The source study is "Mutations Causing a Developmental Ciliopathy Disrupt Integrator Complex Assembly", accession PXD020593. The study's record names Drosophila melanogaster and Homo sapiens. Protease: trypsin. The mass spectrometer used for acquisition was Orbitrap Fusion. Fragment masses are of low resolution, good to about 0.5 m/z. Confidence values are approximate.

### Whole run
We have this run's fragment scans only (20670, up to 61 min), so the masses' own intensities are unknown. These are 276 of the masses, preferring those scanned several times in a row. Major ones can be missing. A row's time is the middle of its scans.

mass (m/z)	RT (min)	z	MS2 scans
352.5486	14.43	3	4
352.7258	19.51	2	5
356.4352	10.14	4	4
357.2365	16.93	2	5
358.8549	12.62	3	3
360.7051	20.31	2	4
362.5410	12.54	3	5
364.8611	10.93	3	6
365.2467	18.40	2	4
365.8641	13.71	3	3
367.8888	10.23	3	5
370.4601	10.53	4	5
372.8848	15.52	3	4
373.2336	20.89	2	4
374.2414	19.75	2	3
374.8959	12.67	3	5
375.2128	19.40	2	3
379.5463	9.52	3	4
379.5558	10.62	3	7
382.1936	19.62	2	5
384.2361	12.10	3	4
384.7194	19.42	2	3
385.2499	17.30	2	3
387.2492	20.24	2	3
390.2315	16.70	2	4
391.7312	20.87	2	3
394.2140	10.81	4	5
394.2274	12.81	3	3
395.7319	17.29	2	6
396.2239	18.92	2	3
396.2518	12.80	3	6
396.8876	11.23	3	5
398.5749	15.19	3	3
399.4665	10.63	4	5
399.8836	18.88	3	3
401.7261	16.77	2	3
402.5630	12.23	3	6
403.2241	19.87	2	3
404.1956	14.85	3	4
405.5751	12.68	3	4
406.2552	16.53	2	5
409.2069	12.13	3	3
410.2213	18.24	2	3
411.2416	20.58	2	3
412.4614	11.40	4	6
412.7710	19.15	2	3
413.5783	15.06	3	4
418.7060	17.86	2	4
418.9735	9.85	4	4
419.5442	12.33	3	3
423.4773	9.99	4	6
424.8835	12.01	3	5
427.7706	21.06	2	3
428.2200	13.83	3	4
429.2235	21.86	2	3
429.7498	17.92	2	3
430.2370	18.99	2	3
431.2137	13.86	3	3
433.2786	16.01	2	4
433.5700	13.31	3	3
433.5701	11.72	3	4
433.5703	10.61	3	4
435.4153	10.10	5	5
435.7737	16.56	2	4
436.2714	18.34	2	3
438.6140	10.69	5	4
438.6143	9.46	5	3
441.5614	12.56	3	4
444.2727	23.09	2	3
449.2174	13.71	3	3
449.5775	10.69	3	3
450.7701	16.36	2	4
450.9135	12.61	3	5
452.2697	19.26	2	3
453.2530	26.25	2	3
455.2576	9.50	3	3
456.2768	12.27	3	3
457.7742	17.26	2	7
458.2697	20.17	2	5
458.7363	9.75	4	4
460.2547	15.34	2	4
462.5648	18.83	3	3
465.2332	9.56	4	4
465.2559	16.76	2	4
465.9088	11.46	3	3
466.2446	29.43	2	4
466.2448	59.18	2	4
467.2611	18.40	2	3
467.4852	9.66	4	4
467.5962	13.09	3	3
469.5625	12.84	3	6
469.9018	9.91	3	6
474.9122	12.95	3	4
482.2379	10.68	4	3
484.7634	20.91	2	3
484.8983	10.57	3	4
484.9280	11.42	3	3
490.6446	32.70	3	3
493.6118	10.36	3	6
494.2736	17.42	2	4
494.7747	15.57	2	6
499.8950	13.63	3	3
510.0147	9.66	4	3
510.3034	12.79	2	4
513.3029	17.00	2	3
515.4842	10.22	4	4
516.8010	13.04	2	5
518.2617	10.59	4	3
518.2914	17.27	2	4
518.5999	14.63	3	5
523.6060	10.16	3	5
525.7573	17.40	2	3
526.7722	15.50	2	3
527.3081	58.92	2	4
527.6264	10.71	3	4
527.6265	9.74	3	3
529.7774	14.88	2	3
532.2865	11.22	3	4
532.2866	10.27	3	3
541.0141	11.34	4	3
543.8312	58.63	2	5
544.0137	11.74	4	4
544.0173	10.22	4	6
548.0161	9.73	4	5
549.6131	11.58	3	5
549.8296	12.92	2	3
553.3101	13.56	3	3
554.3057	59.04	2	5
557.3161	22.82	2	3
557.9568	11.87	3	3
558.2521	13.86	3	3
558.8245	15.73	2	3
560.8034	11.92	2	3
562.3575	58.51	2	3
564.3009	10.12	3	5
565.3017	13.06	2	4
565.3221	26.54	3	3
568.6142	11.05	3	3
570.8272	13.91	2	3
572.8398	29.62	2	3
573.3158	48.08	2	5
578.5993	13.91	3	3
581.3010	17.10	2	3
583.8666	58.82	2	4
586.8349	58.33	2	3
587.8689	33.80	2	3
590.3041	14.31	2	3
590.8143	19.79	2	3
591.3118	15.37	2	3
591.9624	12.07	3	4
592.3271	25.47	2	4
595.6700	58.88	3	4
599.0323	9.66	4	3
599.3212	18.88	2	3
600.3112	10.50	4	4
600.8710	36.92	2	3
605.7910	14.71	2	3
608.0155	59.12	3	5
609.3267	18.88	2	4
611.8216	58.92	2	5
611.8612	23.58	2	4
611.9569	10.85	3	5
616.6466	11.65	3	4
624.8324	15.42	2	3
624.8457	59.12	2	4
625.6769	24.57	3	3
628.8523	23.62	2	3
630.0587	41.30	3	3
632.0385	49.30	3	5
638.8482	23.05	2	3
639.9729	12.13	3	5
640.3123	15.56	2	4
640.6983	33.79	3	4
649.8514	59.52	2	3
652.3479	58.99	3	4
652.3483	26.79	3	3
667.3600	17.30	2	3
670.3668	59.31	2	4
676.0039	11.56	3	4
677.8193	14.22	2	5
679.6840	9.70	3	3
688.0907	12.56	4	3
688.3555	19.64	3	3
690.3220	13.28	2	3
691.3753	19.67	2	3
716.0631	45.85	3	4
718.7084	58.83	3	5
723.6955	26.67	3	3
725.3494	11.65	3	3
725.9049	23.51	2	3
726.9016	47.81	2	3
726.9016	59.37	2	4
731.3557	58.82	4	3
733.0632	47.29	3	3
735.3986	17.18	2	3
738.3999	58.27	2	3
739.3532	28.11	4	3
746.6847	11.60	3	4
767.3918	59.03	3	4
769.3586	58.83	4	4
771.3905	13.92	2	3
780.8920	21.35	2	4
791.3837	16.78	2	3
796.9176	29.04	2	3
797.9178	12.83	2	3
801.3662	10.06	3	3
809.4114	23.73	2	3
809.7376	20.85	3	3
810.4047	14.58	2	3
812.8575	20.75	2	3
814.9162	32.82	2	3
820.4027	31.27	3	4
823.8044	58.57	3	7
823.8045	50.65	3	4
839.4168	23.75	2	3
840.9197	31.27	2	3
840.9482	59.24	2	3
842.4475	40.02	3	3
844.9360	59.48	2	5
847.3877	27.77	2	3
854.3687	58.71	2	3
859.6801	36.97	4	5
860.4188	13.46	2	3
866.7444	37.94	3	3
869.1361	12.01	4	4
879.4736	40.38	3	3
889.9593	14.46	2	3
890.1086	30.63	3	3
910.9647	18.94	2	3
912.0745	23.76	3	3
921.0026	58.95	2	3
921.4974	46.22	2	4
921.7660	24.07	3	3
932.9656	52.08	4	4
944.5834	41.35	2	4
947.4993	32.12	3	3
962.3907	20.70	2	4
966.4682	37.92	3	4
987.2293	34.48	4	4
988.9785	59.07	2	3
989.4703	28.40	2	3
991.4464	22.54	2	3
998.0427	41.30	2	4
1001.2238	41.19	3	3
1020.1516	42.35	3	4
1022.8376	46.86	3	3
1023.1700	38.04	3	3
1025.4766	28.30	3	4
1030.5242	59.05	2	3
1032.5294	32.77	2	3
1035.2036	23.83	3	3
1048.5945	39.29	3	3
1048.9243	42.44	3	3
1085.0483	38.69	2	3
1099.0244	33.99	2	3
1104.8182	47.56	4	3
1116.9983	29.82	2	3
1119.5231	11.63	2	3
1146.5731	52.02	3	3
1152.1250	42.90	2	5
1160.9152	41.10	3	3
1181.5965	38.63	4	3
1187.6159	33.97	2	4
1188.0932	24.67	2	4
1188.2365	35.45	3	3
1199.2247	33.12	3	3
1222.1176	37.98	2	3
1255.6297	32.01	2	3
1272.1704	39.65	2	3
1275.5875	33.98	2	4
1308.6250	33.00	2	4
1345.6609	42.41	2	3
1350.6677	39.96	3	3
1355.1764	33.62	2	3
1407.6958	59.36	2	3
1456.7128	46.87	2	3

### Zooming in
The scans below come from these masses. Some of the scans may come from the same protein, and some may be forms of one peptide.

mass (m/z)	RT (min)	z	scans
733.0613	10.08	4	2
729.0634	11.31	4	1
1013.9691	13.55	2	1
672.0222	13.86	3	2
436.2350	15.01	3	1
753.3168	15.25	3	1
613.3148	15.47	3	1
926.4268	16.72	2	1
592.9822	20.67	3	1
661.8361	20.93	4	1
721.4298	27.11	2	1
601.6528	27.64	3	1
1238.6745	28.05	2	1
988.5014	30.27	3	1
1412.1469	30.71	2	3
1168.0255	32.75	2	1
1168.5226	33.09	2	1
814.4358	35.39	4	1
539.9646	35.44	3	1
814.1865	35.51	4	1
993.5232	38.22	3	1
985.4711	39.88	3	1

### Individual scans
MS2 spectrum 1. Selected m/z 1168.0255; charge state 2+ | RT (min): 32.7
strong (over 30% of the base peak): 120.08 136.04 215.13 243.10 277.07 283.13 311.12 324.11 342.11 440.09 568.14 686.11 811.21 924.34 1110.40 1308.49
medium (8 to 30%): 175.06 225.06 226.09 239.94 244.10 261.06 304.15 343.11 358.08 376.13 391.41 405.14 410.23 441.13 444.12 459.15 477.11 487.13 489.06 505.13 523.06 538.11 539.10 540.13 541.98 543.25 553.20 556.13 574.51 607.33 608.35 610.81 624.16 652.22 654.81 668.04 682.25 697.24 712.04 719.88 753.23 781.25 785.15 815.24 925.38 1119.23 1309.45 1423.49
Ranked matches:
1. ELVYFEMDPTGELNEYTER - near certain, 99%
Source protein: Splicing factor 3B subunit 3 (Sf3b3, Q9W0M7)
Matched peaks: 243.10 -> b2; 342.11 -> b3; 136.04 -> Y immonium; 1308.49 -> y11; 215.13 -> a2; 1110.40 -> y9; 324.11 -> b3-H2O; 120.08 -> F immonium; 568.14 -> y4; 811.21 -> y6; 924.34 -> y7; 654.81 -> y11(2+); 505.13 -> b4; 487.13 -> b4-H2O; 175.06 -> y1; 405.14 -> y3; 1309.45 -> y11 iso1; 477.11 -> a4; 1423.49 -> y12; 781.25 -> b6; 556.13 -> y9(2+); 697.24 -> y5; 753.23 -> a6; 925.38 -> y7 iso1; 652.22 -> b5; 304.15 -> y2; 624.16 -> a5; 225.06 -> b2-H2O

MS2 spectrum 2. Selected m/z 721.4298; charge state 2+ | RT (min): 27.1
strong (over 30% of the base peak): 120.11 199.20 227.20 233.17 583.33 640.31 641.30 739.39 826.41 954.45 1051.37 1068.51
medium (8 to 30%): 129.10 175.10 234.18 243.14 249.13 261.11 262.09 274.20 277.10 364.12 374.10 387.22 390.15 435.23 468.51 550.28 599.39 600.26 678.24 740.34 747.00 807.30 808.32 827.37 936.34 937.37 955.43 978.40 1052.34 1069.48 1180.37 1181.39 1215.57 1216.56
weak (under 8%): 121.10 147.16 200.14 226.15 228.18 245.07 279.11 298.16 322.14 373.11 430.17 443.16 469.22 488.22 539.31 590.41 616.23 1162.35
Ranked matches:
1. LIFNQSVGPVIVR - near certain, 99%
Source protein: Brahma associated protein 170kD (Bap170, A1Z6M0)
Matched peaks: 640.31 -> y6; 826.41 -> y8; 120.11 -> F immonium; 199.20 -> a2; 227.20 -> b2; 739.39 -> y7; 1068.51 -> y10; 954.45 -> y9; 641.30 -> y6 iso1; 583.33 -> y5; 827.37 -> y8 iso1; 1215.57 -> y11; 175.10 -> y1; 937.37 -> y9-NH3; 1069.48 -> y10 iso1; 274.20 -> y2; 740.34 -> y7 iso1; 955.43 -> y9 iso1; 1216.56 -> y11 iso1; 374.10 -> b3; 599.39 -> y11-H2O(2+) or b5-NH3; 387.22 -> y3; 616.23 -> b5; 488.22 -> b4; 469.22 -> y4-NH3

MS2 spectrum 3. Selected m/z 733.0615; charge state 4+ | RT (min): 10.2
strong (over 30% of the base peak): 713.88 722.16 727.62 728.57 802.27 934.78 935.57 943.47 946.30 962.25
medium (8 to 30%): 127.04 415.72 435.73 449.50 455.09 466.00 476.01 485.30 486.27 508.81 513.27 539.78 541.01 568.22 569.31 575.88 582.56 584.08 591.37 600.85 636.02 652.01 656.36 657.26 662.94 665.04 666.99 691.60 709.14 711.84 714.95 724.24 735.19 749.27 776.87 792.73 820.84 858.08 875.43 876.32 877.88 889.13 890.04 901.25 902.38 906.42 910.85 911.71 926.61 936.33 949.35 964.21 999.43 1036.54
Ranked matches:
1. YHDM(+15.99)GGGGGGGVGGGGGSNAYSMQPHHQQR - near certain, 99%
Source protein: Transcription elongation factor SPT6 (Spt6, Q9W420)
Matched peaks: 934.78 -> y18(2+) or b22(2+); 728.57 -> parent-H2O(4+); 802.27 -> y6; 962.25 -> b11; 713.88 -> y22(3+); 656.36 -> y10(2+); 568.22 -> y4; 877.88 -> y16(2+); 820.84 -> y14(2+); 906.42 -> y17(2+)

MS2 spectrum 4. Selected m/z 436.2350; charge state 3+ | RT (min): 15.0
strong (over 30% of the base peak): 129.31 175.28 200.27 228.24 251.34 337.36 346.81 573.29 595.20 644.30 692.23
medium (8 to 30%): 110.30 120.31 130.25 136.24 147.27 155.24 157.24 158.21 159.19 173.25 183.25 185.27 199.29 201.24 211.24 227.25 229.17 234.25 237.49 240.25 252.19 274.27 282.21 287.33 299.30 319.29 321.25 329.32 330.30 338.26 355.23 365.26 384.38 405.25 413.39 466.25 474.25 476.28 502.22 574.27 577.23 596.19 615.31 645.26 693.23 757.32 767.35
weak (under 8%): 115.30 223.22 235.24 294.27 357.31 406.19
Ranked matches:
1. LHPGPLPEQYR - near certain, 99%
Source protein: Mediator of RNA polymerase II transcription subunit 19 (MED19, Q9VVL6)
Matched peaks: 692.23 -> y5; 595.20 -> y4; 251.34 -> b2 or b5(2+); 346.81 -> y5(2+); 175.28 -> y1; 405.25 -> b4; 466.25 -> y3; 136.24 -> Y immonium; 693.23 -> y5 iso1; 502.22 -> b5; 615.31 -> b6; 596.19 -> y4 iso1; 406.19 -> b4 iso1; 223.22 -> a2

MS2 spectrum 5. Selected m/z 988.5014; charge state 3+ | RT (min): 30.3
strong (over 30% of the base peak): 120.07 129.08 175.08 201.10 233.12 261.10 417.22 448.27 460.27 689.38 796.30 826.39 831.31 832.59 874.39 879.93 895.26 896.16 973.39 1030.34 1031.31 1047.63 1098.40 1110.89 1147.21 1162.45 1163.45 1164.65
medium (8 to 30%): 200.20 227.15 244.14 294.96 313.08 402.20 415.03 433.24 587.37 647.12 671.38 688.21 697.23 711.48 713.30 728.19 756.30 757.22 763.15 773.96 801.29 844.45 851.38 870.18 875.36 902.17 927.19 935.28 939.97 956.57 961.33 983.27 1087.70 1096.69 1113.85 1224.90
Ranked matches:
1. FLAGAGGGLGSIFGSAHSTLPAVPM(+15.99)AYNQR - very likely, 90%
Source protein: Brahma associated protein 170kD (Bap170, A1Z6M0)
Matched peaks: 233.12 -> a2; 895.26 -> y7; 120.07 -> F immonium; 261.10 -> b2; 1162.45 -> y10; 1110.89 -> y21(2+); 1163.45 -> y10 iso1; 448.27 -> y7(2+); 460.27 -> b5; 175.08 -> y1; 417.22 -> y3; 879.93 -> y16(2+); 647.12 -> b15(2+); 801.29 -> b10

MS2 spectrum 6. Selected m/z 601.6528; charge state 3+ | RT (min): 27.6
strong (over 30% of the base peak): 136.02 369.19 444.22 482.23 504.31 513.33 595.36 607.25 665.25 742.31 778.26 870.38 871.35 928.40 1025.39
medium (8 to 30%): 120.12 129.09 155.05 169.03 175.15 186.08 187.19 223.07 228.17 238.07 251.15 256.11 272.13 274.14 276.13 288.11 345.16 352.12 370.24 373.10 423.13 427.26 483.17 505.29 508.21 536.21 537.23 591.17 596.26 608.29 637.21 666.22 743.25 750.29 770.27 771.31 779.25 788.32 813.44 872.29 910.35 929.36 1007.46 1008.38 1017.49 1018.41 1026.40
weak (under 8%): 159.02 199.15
Ranked matches:
1. HLDGIELPGTYYVGIR - near certain, 99%
Source protein: Brahma associated protein 170kD (Bap170, A1Z6M0)
Matched peaks: 665.25 -> b6; 1025.39 -> y9; 513.33 -> y9(2+); 778.26 -> b7; 607.25 -> y5; 928.40 -> y8; 871.35 -> y7; 136.02 -> Y immonium; 444.22 -> y4; 770.27 -> y6; 666.22 -> b6 iso1; 175.15 -> y1; 1026.40 -> y9 iso1; 536.21 -> b5; 345.16 -> y3; 929.36 -> y8 iso1; 608.29 -> y5 iso1; 1007.46 -> y9-H2O; 251.15 -> b2; 508.21 -> a5 or b10-H2O(2+); 750.29 -> a7; 779.25 -> b7 iso1; 771.31 -> y6 iso1; 423.13 -> b4; 1008.38 -> y9-H2O iso1; 872.29 -> y7 iso1; 637.21 -> a6; 910.35 -> y8-H2O; 537.23 -> b5 iso1; 223.07 -> a2; 288.11 -> y2

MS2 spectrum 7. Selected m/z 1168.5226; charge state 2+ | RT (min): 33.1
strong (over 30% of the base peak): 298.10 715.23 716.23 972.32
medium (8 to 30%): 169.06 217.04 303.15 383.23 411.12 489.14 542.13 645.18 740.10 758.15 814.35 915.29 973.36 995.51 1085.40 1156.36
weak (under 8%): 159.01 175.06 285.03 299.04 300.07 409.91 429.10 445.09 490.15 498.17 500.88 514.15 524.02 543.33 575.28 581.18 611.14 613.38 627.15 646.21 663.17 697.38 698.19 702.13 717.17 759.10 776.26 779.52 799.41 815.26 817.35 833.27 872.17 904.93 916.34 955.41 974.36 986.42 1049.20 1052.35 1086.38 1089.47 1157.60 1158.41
Ranked matches:
1. SEMPAEIMC(+57.02)MALGTVPEGEQR - near certain, 99%
Source protein: Splicing factor 3B subunit 3 (Sf3b3, Q9W0M7)
Matched peaks: 715.23 -> y6; 972.32 -> y9; 716.23 -> y6 iso1; 973.36 -> y9 iso1; 489.14 -> y4; 1085.40 -> y10; 1156.36 -> y11; 217.04 -> b2; 645.18 -> b6; 915.29 -> y8; 303.15 -> y2; 758.15 -> b7; 740.10 -> b7-H2O; 814.35 -> y7; 627.15 -> b6-H2O; 175.06 -> y1; 1049.20 -> b9; 1086.38 -> y10 iso1; 698.19 -> y6-NH3; 916.34 -> y8 iso1; 490.15 -> y4 iso1; 815.26 -> y7 iso1; 285.03 -> y2-H2O; 759.10 -> b7 iso1; 498.17 -> b5-H2O; 646.21 -> b6 iso1; 445.09 -> b4; 955.41 -> y9-NH3

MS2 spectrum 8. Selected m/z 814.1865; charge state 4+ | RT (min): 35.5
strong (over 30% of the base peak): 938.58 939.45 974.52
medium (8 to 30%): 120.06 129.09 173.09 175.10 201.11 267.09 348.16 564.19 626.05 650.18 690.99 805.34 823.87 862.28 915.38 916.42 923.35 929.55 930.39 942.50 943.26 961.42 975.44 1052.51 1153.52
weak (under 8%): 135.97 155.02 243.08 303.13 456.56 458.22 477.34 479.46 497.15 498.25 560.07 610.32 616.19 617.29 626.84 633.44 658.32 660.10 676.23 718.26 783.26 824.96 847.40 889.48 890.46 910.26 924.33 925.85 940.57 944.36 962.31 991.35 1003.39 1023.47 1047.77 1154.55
Ranked matches:
1. FKESLASFLQNIPGINDLITHPVENSTLR - very likely, 90%
Source protein: Mediator of RNA polymerase II transcription subunit 19 (MED19, Q9VVL6)
Matched peaks: 938.58 -> y17(2+); 626.05 -> y17(3+); 915.38 -> y8; 120.06 -> F immonium; 823.87 -> b15(2+); 916.42 -> y8 iso1; 805.34 -> y14(2+); 1052.51 -> y9; 1153.52 -> y10; 175.10 -> y1; 910.26 -> b8; 633.44 -> b11(2+); 1154.55 -> y10 iso1; 658.32 -> b6-H2O; 303.13 -> b5(2+); 676.23 -> b6; 1023.47 -> b9

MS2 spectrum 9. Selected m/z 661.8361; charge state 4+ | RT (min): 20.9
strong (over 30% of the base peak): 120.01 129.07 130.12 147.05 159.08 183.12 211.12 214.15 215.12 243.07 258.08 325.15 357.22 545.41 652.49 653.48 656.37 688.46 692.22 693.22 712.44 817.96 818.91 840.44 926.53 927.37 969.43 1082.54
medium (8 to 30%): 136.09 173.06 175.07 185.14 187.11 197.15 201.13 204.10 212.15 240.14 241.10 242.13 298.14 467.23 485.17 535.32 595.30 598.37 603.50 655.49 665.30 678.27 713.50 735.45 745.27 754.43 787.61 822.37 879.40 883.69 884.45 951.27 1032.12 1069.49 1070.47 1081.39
Ranked matches:
1. EQPLNPLSMPLSMHPHAVAHANPR - near certain, 99%
Source protein: FI03239p (Dmel\CG1677, Q9W3R9)
Matched peaks: 817.96 -> y15(2+); 927.37 -> y17(2+); 688.46 -> y19(3+); 258.08 -> b2; 656.37 -> y18(3+); 1032.12 -> y19(2+); 240.14 -> b2-H2O; 535.32 -> y10(2+); 665.30 -> y6; 1069.49 -> y10; 879.40 -> b8; 883.69 -> y16(2+); 175.07 -> y1

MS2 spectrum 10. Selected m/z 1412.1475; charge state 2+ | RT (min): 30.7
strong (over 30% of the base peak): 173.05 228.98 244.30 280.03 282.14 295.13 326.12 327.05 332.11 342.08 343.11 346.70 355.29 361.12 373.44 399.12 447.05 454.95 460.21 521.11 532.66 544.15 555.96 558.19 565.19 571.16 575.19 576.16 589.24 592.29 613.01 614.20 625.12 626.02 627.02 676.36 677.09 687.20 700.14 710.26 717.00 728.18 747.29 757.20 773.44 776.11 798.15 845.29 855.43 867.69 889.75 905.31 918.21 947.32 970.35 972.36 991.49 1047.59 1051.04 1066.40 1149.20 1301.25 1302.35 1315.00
Ranked matches: unidentified

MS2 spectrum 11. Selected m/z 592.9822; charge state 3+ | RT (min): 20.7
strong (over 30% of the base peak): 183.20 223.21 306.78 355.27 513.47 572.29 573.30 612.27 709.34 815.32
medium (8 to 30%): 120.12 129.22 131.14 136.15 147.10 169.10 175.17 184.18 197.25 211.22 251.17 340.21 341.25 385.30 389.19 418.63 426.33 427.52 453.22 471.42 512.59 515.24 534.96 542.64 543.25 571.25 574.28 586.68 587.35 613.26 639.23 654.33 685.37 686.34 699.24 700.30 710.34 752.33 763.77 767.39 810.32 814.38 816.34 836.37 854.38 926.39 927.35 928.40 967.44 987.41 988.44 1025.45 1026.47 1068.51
Ranked matches:
1. HIPYQIVNIQAMGHR - near certain, 99%
Source protein: Splicing factor 3B subunit 3 (Sf3b3, Q9W0M7)
Matched peaks: 513.47 -> y9(2+); 223.21 -> a2; 251.17 -> b2; 699.24 -> y6; 1025.45 -> y9; 926.39 -> y8; 571.25 -> y5; 639.23 -> b5 or b11(2+); 752.33 -> b6; 426.33 -> b7(2+); 700.30 -> y6 iso1; 927.35 -> y8 iso1; 136.15 -> Y immonium; 1026.47 -> y9 iso1; 763.77 -> y13(2+); 175.17 -> y1

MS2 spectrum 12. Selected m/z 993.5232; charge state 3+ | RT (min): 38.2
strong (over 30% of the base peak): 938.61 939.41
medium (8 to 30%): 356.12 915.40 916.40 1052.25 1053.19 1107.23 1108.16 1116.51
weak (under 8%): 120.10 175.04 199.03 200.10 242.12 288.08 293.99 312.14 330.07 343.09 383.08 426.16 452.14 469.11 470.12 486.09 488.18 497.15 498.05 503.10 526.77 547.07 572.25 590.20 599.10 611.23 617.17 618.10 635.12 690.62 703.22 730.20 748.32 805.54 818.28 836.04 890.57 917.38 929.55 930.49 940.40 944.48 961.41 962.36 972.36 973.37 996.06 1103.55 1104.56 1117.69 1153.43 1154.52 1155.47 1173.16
Relative to scan 8, this peptide measures about 275.17 Da lighter. The peaks in common include that scan's y1, y8, y10 and y17(2+). Moved by the same mass: that scan's b8 to 635.12 (b6 here), b9 to 748.32 (b7 here).
Ranked matches:
1. ESLASFLQNIPGINDLITHPVENSTLR - near certain, 99%
Source protein: Mediator of RNA polymerase II transcription subunit 19 (MED19, Q9VVL6)
Matched peaks: 938.61 -> y17(2+); 915.40 -> y8; 1052.25 -> y19(2+) or y9; 916.40 -> y8 iso1; 1116.51 -> y20(2+); 1107.23 -> y20-H2O(2+); 312.14 -> b3-H2O; 1153.43 -> y10; 1154.52 -> y10 iso1; 383.08 -> b4-H2O; 120.10 -> F immonium; 617.17 -> b6-H2O; 330.07 -> b3; 590.20 -> y5; 470.12 -> b5-H2O; 572.25 -> y5-H2O; 488.18 -> b5; 199.03 -> b2-H2O; 175.04 -> y1; 748.32 -> b7; 635.12 -> b6; 818.28 -> y7; 288.08 -> y2; 1103.55 -> b10; 972.36 -> b9-H2O

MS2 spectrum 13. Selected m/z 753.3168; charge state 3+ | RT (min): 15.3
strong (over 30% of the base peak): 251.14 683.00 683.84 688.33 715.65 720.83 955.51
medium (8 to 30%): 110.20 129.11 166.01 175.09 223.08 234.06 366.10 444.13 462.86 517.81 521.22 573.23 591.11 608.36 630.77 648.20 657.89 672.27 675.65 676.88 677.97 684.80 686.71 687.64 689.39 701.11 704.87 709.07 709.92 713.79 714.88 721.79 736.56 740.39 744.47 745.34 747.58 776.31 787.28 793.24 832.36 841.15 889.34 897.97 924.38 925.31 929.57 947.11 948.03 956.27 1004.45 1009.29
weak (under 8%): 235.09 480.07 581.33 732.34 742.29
Ranked matches:
1. IHDNES(+79.97)DGEEQHVDEGLVR - very likely, 85%
2. another sequence or form - long shot, 15%
Source protein: Transcription elongation factor SPT6 (Spt6, Q9W420)
Matched peaks: 720.83 -> parent-H3PO4(3+); 683.00 -> y18-H3PO4(3+); 955.51 -> y17-H3PO4(2+); 715.65 -> y18(3+); 251.14 -> b2; 688.33 -> y6; 462.86 -> y8(2+); 897.97 -> y16-H3PO4(2+); 787.28 -> y7; 947.11 -> y16(2+); 573.23 -> y5; 366.10 -> b3; 175.09 -> y1; 924.38 -> y8; 444.13 -> y4; 1004.45 -> y17(2+); 776.31 -> b6 or y14-H3PO4(2+); 747.58 -> parent-H2O(3+); 223.08 -> a2; 793.24 -> b7-H3PO4; 581.33 -> a5; 742.29 -> y13(2+); 480.07 -> b4

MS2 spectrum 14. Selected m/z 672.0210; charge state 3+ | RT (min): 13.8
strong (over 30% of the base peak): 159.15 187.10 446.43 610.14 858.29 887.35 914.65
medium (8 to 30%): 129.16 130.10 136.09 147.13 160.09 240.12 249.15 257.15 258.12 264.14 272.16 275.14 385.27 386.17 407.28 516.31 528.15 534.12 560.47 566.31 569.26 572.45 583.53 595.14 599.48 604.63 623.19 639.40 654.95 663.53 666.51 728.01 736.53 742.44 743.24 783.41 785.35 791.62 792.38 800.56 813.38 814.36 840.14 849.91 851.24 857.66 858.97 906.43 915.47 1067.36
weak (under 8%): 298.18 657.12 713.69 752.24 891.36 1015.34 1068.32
Ranked matches:
1. SVLDQQQQHHPSIIQQK - near certain, 99%
Source protein: Brahma associated protein 170kD (Bap170, A1Z6M0)
Matched peaks: 159.15 -> a2; 914.65 -> y15(2+); 187.10 -> b2; 610.14 -> y15(3+); 858.29 -> y14(2+); 813.38 -> y7; 272.16 -> a3 or b5(2+); 814.36 -> y7 iso1; 572.45 -> y14(3+); 258.12 -> y2-NH3; 800.56 -> y13(2+); 147.13 -> y1; 386.17 -> y3-NH3; 257.15 -> y2-H2O; 385.27 -> y3-H2O; 407.28 -> y7(2+); 534.12 -> y13(3+); 736.53 -> y12(2+); 516.31 -> y4; 275.14 -> y2

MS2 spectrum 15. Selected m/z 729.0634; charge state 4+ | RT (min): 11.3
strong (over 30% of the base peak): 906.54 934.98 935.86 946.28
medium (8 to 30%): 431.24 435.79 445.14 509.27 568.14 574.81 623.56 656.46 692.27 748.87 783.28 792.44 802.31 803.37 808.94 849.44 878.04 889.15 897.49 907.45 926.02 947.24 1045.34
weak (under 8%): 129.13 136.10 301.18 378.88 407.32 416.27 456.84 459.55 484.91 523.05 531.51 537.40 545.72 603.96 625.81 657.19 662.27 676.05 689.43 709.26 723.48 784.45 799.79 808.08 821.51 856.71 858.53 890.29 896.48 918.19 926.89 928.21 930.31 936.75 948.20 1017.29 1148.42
Compared with scan 3, the neutral mass is about 15.99 Da lighter. Shared peaks include that scan's y4, y6, y16(2+) and y17(2+). Shifted by that mass: that scan's b11 to 946.28.
Ranked matches:
1. YHDMGGGGGGGVGGGGGSNAYSMQPHHQQR - near certain, 99%
Source protein: Transcription elongation factor SPT6 (Spt6, Q9W420)
Matched peaks: 934.98 -> y18(2+); 946.28 -> b11; 906.54 -> y17(2+); 802.31 -> y6; 947.24 -> b11 iso1; 878.04 -> y16(2+); 748.87 -> y12(2+); 849.44 -> y15(2+); 803.37 -> y6 iso1; 897.49 -> y17-H2O(2+); 926.02 -> y18-H2O(2+); 1045.34 -> b12; 574.81 -> y9(2+); 889.15 -> b10; 568.14 -> y4; 431.24 -> y3; 692.27 -> y11(2+); 445.14 -> b10(2+); 623.56 -> y18(3+); 792.44 -> y13(2+); 1148.42 -> y9; 301.18 -> b2; 890.29 -> b10 iso1; 709.26 -> b18(2+); 930.31 -> y7; 928.21 -> b11-H2O

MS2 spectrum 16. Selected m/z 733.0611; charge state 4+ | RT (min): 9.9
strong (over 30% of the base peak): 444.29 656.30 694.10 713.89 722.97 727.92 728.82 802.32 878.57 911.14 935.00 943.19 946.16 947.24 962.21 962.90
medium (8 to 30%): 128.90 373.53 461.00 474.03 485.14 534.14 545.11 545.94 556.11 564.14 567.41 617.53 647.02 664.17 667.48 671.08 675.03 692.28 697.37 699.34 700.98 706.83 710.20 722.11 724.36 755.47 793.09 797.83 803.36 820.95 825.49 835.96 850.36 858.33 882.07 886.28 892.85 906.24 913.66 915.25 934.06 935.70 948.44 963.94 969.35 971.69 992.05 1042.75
The same precursor as scan 3 and at about the same time. Recurring here: scan 3's b11, y6, y10(2+), y14(2+) and y22(3+).
Ranked matches:
1. YHDM(+15.99)GGGGGGGVGGGGGSNAYSMQPHHQQR - very likely, 85%
2. another sequence or form - long shot, 15%
Source protein: Transcription elongation factor SPT6 (Spt6, Q9W420)
Matched peaks: 935.00 -> y18(2+) or b22(2+); 802.32 -> y6; 962.21 -> b11; 713.89 -> y22(3+); 656.30 -> y10(2+); 803.36 -> y6 iso1; 545.11 -> b4-H2O; 820.95 -> y14(2+)

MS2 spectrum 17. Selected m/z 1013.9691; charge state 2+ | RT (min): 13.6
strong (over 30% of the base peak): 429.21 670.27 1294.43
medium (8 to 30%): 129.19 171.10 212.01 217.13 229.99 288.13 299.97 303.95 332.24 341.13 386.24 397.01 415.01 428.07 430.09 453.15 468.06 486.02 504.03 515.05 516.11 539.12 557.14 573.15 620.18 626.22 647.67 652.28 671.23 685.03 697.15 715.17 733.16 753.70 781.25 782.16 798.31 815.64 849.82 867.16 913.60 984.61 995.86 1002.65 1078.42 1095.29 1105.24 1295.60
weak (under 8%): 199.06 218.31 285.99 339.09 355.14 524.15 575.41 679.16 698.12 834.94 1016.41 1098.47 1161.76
Ranked matches:
1. ESESAAGTPVNADQPGSPNAK - near certain, 98%
Source protein: FI03239p (Dmel\CG1677, Q9W3R9)
Matched peaks: 670.27 -> y7; 429.21 -> y4; 1294.43 -> y13; 715.17 -> b8-H2O; 733.16 -> b8; 798.31 -> y8; 984.61 -> y10; 781.25 -> y8-NH3; 671.23 -> y7 iso1; 415.01 -> b4-H2O; 486.02 -> b5-H2O; 557.14 -> b6-H2O; 332.24 -> y3; 516.11 -> y5; 647.67 -> y13(2+); 913.60 -> y9; 430.09 -> y4 iso1; 652.28 -> y7-H2O; 1295.60 -> y13 iso1; 504.03 -> b5; 573.15 -> y6; 217.13 -> b2; 199.06 -> b2-H2O; 1098.47 -> y11

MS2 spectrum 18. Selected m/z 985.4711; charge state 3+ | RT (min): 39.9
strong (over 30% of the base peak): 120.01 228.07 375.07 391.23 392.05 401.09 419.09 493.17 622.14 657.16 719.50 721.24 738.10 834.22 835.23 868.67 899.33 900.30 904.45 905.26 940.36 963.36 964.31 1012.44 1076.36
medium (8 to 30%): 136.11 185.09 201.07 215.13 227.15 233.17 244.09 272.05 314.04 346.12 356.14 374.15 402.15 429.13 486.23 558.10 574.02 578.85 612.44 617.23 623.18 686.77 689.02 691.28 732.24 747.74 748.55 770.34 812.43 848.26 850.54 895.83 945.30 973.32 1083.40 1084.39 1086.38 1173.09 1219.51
Ranked matches:
1. LNFFGEDPDKMEALEAAIEIVEM(+15.99)GGGR - near certain, 99%
Source protein: Brahma associated protein 170kD (Bap170, A1Z6M0)
Matched peaks: 721.24 -> y7; 963.36 -> y9; 834.22 -> y8; 940.36 -> b17(2+); 1076.36 -> y10; 964.31 -> y9 iso1; 622.14 -> y6; 904.45 -> b16(2+); 375.07 -> b3; 228.07 -> b2; 120.01 -> F immonium; 835.23 -> y8 iso1; 868.67 -> b15(2+); 493.17 -> y5; 747.74 -> b13(2+); 945.30 -> y9-H2O; 691.28 -> b6-NH3; 346.12 -> y4; 272.05 -> y3-NH3

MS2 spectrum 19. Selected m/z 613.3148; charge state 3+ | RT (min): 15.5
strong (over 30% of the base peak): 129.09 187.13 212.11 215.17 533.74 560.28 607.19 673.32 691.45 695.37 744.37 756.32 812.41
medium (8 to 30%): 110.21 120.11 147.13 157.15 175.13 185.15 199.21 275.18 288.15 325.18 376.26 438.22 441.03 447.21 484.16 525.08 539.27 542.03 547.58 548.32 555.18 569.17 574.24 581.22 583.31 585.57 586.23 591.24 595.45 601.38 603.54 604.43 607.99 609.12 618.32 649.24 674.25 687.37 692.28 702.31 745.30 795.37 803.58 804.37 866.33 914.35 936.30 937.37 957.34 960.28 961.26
Ranked matches:
1. TLSFHQENHALLASNR - near certain, 99%
Source protein: Brahma associated protein 170kD (Bap170, A1Z6M0)
Matched peaks: 187.13 -> a2; 812.41 -> y14(2+); 673.32 -> y6; 607.19 -> parent-H2O(3+); 560.28 -> y5; 695.37 -> y12(2+); 744.37 -> y7; 215.17 -> b2; 583.31 -> b10(2+); 120.11 -> F immonium; 586.23 -> b5; 447.21 -> y4; 674.25 -> y6 iso1; 175.13 -> y1; 957.34 -> b8; 376.26 -> y3; 745.30 -> y7 iso1

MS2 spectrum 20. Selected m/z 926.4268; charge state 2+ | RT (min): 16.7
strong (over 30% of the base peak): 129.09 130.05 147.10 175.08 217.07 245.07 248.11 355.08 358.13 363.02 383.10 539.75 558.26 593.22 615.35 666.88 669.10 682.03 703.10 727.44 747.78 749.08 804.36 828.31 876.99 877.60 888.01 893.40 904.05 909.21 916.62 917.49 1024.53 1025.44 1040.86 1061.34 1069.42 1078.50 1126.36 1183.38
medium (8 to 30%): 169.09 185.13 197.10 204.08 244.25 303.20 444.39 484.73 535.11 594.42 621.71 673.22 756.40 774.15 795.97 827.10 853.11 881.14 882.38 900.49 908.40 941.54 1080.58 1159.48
Ranked matches:
1. MLIAETDHNAYTEDTK - near certain, 99%
Source protein: Splicing factor 3B subunit 3 (Sf3b3, Q9W0M7)
Matched peaks: 917.49 -> parent-H2O(2+); 245.07 -> b2; 248.11 -> y2; 217.07 -> a2; 129.09 -> y1-H2O; 804.36 -> y14(2+); 358.13 -> b3; 558.26 -> b5; 147.10 -> y1; 1078.50 -> y9; 593.22 -> y5; 539.75 -> y9(2+); 363.02 -> y3; 747.78 -> y13(2+); 893.40 -> b8-H2O; 756.40 -> y6 or b7-H2O; 941.54 -> y8

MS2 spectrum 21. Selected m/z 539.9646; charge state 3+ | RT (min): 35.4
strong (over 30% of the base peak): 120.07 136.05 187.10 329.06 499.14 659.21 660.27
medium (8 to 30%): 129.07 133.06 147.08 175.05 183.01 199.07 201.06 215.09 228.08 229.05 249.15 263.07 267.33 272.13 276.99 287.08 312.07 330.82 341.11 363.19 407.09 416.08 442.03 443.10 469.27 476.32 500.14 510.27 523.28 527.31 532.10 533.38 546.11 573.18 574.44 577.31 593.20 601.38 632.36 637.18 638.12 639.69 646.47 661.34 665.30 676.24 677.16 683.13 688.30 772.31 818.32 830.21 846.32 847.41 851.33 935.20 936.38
Ranked matches:
1. TINLLQYIC(+57.02)GLGPR - near certain, 99%
Source protein: Transcription elongation factor SPT6 (Spt6, Q9W420)
Matched peaks: 659.21 -> y6; 136.05 -> Y immonium; 329.06 -> y3 or b3; 187.10 -> a2; 660.27 -> y6 iso1; 499.14 -> y5; 442.03 -> y4 or b4; 175.05 -> y1; 532.10 -> y9(2+); 312.07 -> b3-NH3 or y3-NH3; 935.20 -> y8; 215.09 -> b2; 772.31 -> y7; 846.32 -> b7; 272.13 -> y2

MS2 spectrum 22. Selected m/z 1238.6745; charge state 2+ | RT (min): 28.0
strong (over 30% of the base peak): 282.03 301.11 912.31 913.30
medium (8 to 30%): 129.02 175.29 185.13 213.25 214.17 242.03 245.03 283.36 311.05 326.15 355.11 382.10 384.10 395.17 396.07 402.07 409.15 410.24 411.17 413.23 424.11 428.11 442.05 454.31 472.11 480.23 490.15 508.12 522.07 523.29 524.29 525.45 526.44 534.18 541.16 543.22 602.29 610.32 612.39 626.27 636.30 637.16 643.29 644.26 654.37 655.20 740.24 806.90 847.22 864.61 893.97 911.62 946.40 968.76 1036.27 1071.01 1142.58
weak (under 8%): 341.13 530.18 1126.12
Ranked matches:
1. VLLQSLPAAAVNSATQPGDLQTPGK - very likely, 90%
Source protein: Brahma associated protein 170kD (Bap170, A1Z6M0)
Matched peaks: 912.31 -> y9; 301.11 -> y3; 913.30 -> y9 iso1; 524.29 -> b5-NH3; 541.16 -> b5; 523.29 -> b5-H2O; 326.15 -> b3; 654.37 -> b6; 213.25 -> b2; 643.29 -> y6; 636.30 -> b6-H2O; 626.27 -> a6 or y6-NH3; 402.07 -> y4; 946.40 -> b10-H2O; 740.24 -> y7-H2O; 129.02 -> y1-H2O; 454.31 -> b4; 185.13 -> a2; 384.10 -> y4-H2O; 530.18 -> y5

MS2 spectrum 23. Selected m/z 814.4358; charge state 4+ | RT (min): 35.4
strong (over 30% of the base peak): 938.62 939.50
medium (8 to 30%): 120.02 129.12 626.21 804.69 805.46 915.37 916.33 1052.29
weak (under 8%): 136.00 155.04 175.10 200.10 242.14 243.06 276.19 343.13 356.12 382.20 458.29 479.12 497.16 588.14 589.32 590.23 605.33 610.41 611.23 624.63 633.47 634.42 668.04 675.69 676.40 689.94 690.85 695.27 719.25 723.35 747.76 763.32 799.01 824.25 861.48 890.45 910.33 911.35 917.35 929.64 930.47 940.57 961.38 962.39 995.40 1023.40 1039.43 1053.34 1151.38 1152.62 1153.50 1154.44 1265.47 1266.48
Ranked matches:
1. FKESLASFLQNIPGINDLITHPVENSTLR selected as M+1 - very likely, 95%
Source protein: Mediator of RNA polymerase II transcription subunit 19 (MED19, Q9VVL6)
Matched peaks: 938.62 -> y17(2+); 626.21 -> y17(3+); 915.37 -> y8; 804.69 -> y14(2+); 120.02 -> F immonium; 916.33 -> y8 iso1; 1052.29 -> y19(2+) or y9; 1153.50 -> y10; 175.10 -> y1; 1154.44 -> y10 iso1; 676.40 -> b6; 910.33 -> b8; 861.48 -> y15(2+); 590.23 -> y5; 1266.48 -> y11; 1023.40 -> b9; 719.25 -> y6; 763.32 -> b7; 1151.38 -> b10; 605.33 -> b5; 1265.47 -> b11; 276.19 -> b2

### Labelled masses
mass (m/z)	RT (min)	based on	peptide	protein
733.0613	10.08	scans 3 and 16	YHDM(+15.99)GGGGGGGVGGGGGSNAYSMQPHHQQR	Spt6
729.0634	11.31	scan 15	YHDMGGGGGGGVGGGGGSNAYSMQPHHQQR	Spt6
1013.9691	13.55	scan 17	ESESAAGTPVNADQPGSPNAK	FI03239p (Q9W3R9)
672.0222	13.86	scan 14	SVLDQQQQHHPSIIQQK	Bap170
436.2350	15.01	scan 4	LHPGPLPEQYR	MED19
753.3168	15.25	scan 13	IHDNES(+79.97)DGEEQHVDEGLVR	Spt6
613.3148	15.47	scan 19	TLSFHQENHALLASNR	Bap170
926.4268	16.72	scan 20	MLIAETDHNAYTEDTK	Sf3b3
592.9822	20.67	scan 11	HIPYQIVNIQAMGHR	Sf3b3
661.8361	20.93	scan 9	EQPLNPLSMPLSMHPHAVAHANPR	FI03239p (Q9W3R9)
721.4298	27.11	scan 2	LIFNQSVGPVIVR	Bap170
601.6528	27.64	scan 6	HLDGIELPGTYYVGIR	Bap170
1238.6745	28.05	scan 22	VLLQSLPAAAVNSATQPGDLQTPGK	Bap170
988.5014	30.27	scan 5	FLAGAGGGLGSIFGSAHSTLPAVPM(+15.99)AYNQR	Bap170
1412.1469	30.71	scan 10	unknown	-
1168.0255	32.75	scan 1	ELVYFEMDPTGELNEYTER	Sf3b3
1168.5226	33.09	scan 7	SEMPAEIMC(+57.02)MALGTVPEGEQR	Sf3b3
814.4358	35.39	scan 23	FKESLASFLQNIPGINDLITHPVENSTLR selected as M+1	MED19
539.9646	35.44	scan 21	TINLLQYIC(+57.02)GLGPR	Spt6
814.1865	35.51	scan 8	FKESLASFLQNIPGINDLITHPVENSTLR	MED19
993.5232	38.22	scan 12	ESLASFLQNIPGINDLITHPVENSTLR	MED19
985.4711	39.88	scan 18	LNFFGEDPDKMEALEAAIEIVEM(+15.99)GGGR	Bap170

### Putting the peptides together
- Scans 1, 7, 11 and 20: 4 peptides of Splicing factor 3B subunit 3 (Sf3b3, Q9W0M7). These scans cover residues 562-601, 806-821 and 995-1009 of its 1227 residues.
- Scans 2, 5, 6, 14, 18, 19 and 22: 7 peptides of Brahma associated protein 170kD (Bap170, A1Z6M0). These scans cover residues 11-35, 154-180, 185-214, 390-405, 732-760 and 1334-1350 of its 1688 residues.
- Scans 3, 13, 15, 16 and 21: 3 peptides of Transcription elongation factor SPT6 (Spt6, Q9W420). These scans cover residues 119-137, 986-999 and 1686-1715 of its 1831 residues.
- Scans 4, 8, 12 and 23: 3 peptides of Mediator of RNA polymerase II transcription subunit 19 (MED19, Q9VVL6). These scans cover residues 88-116 and 142-152 of its 337 residues.
- Scans 9 and 17: 2 peptides of FI03239p (Dmel\CG1677, Q9W3R9). These scans cover residues 135-155 and 606-629 of its 1000 residues.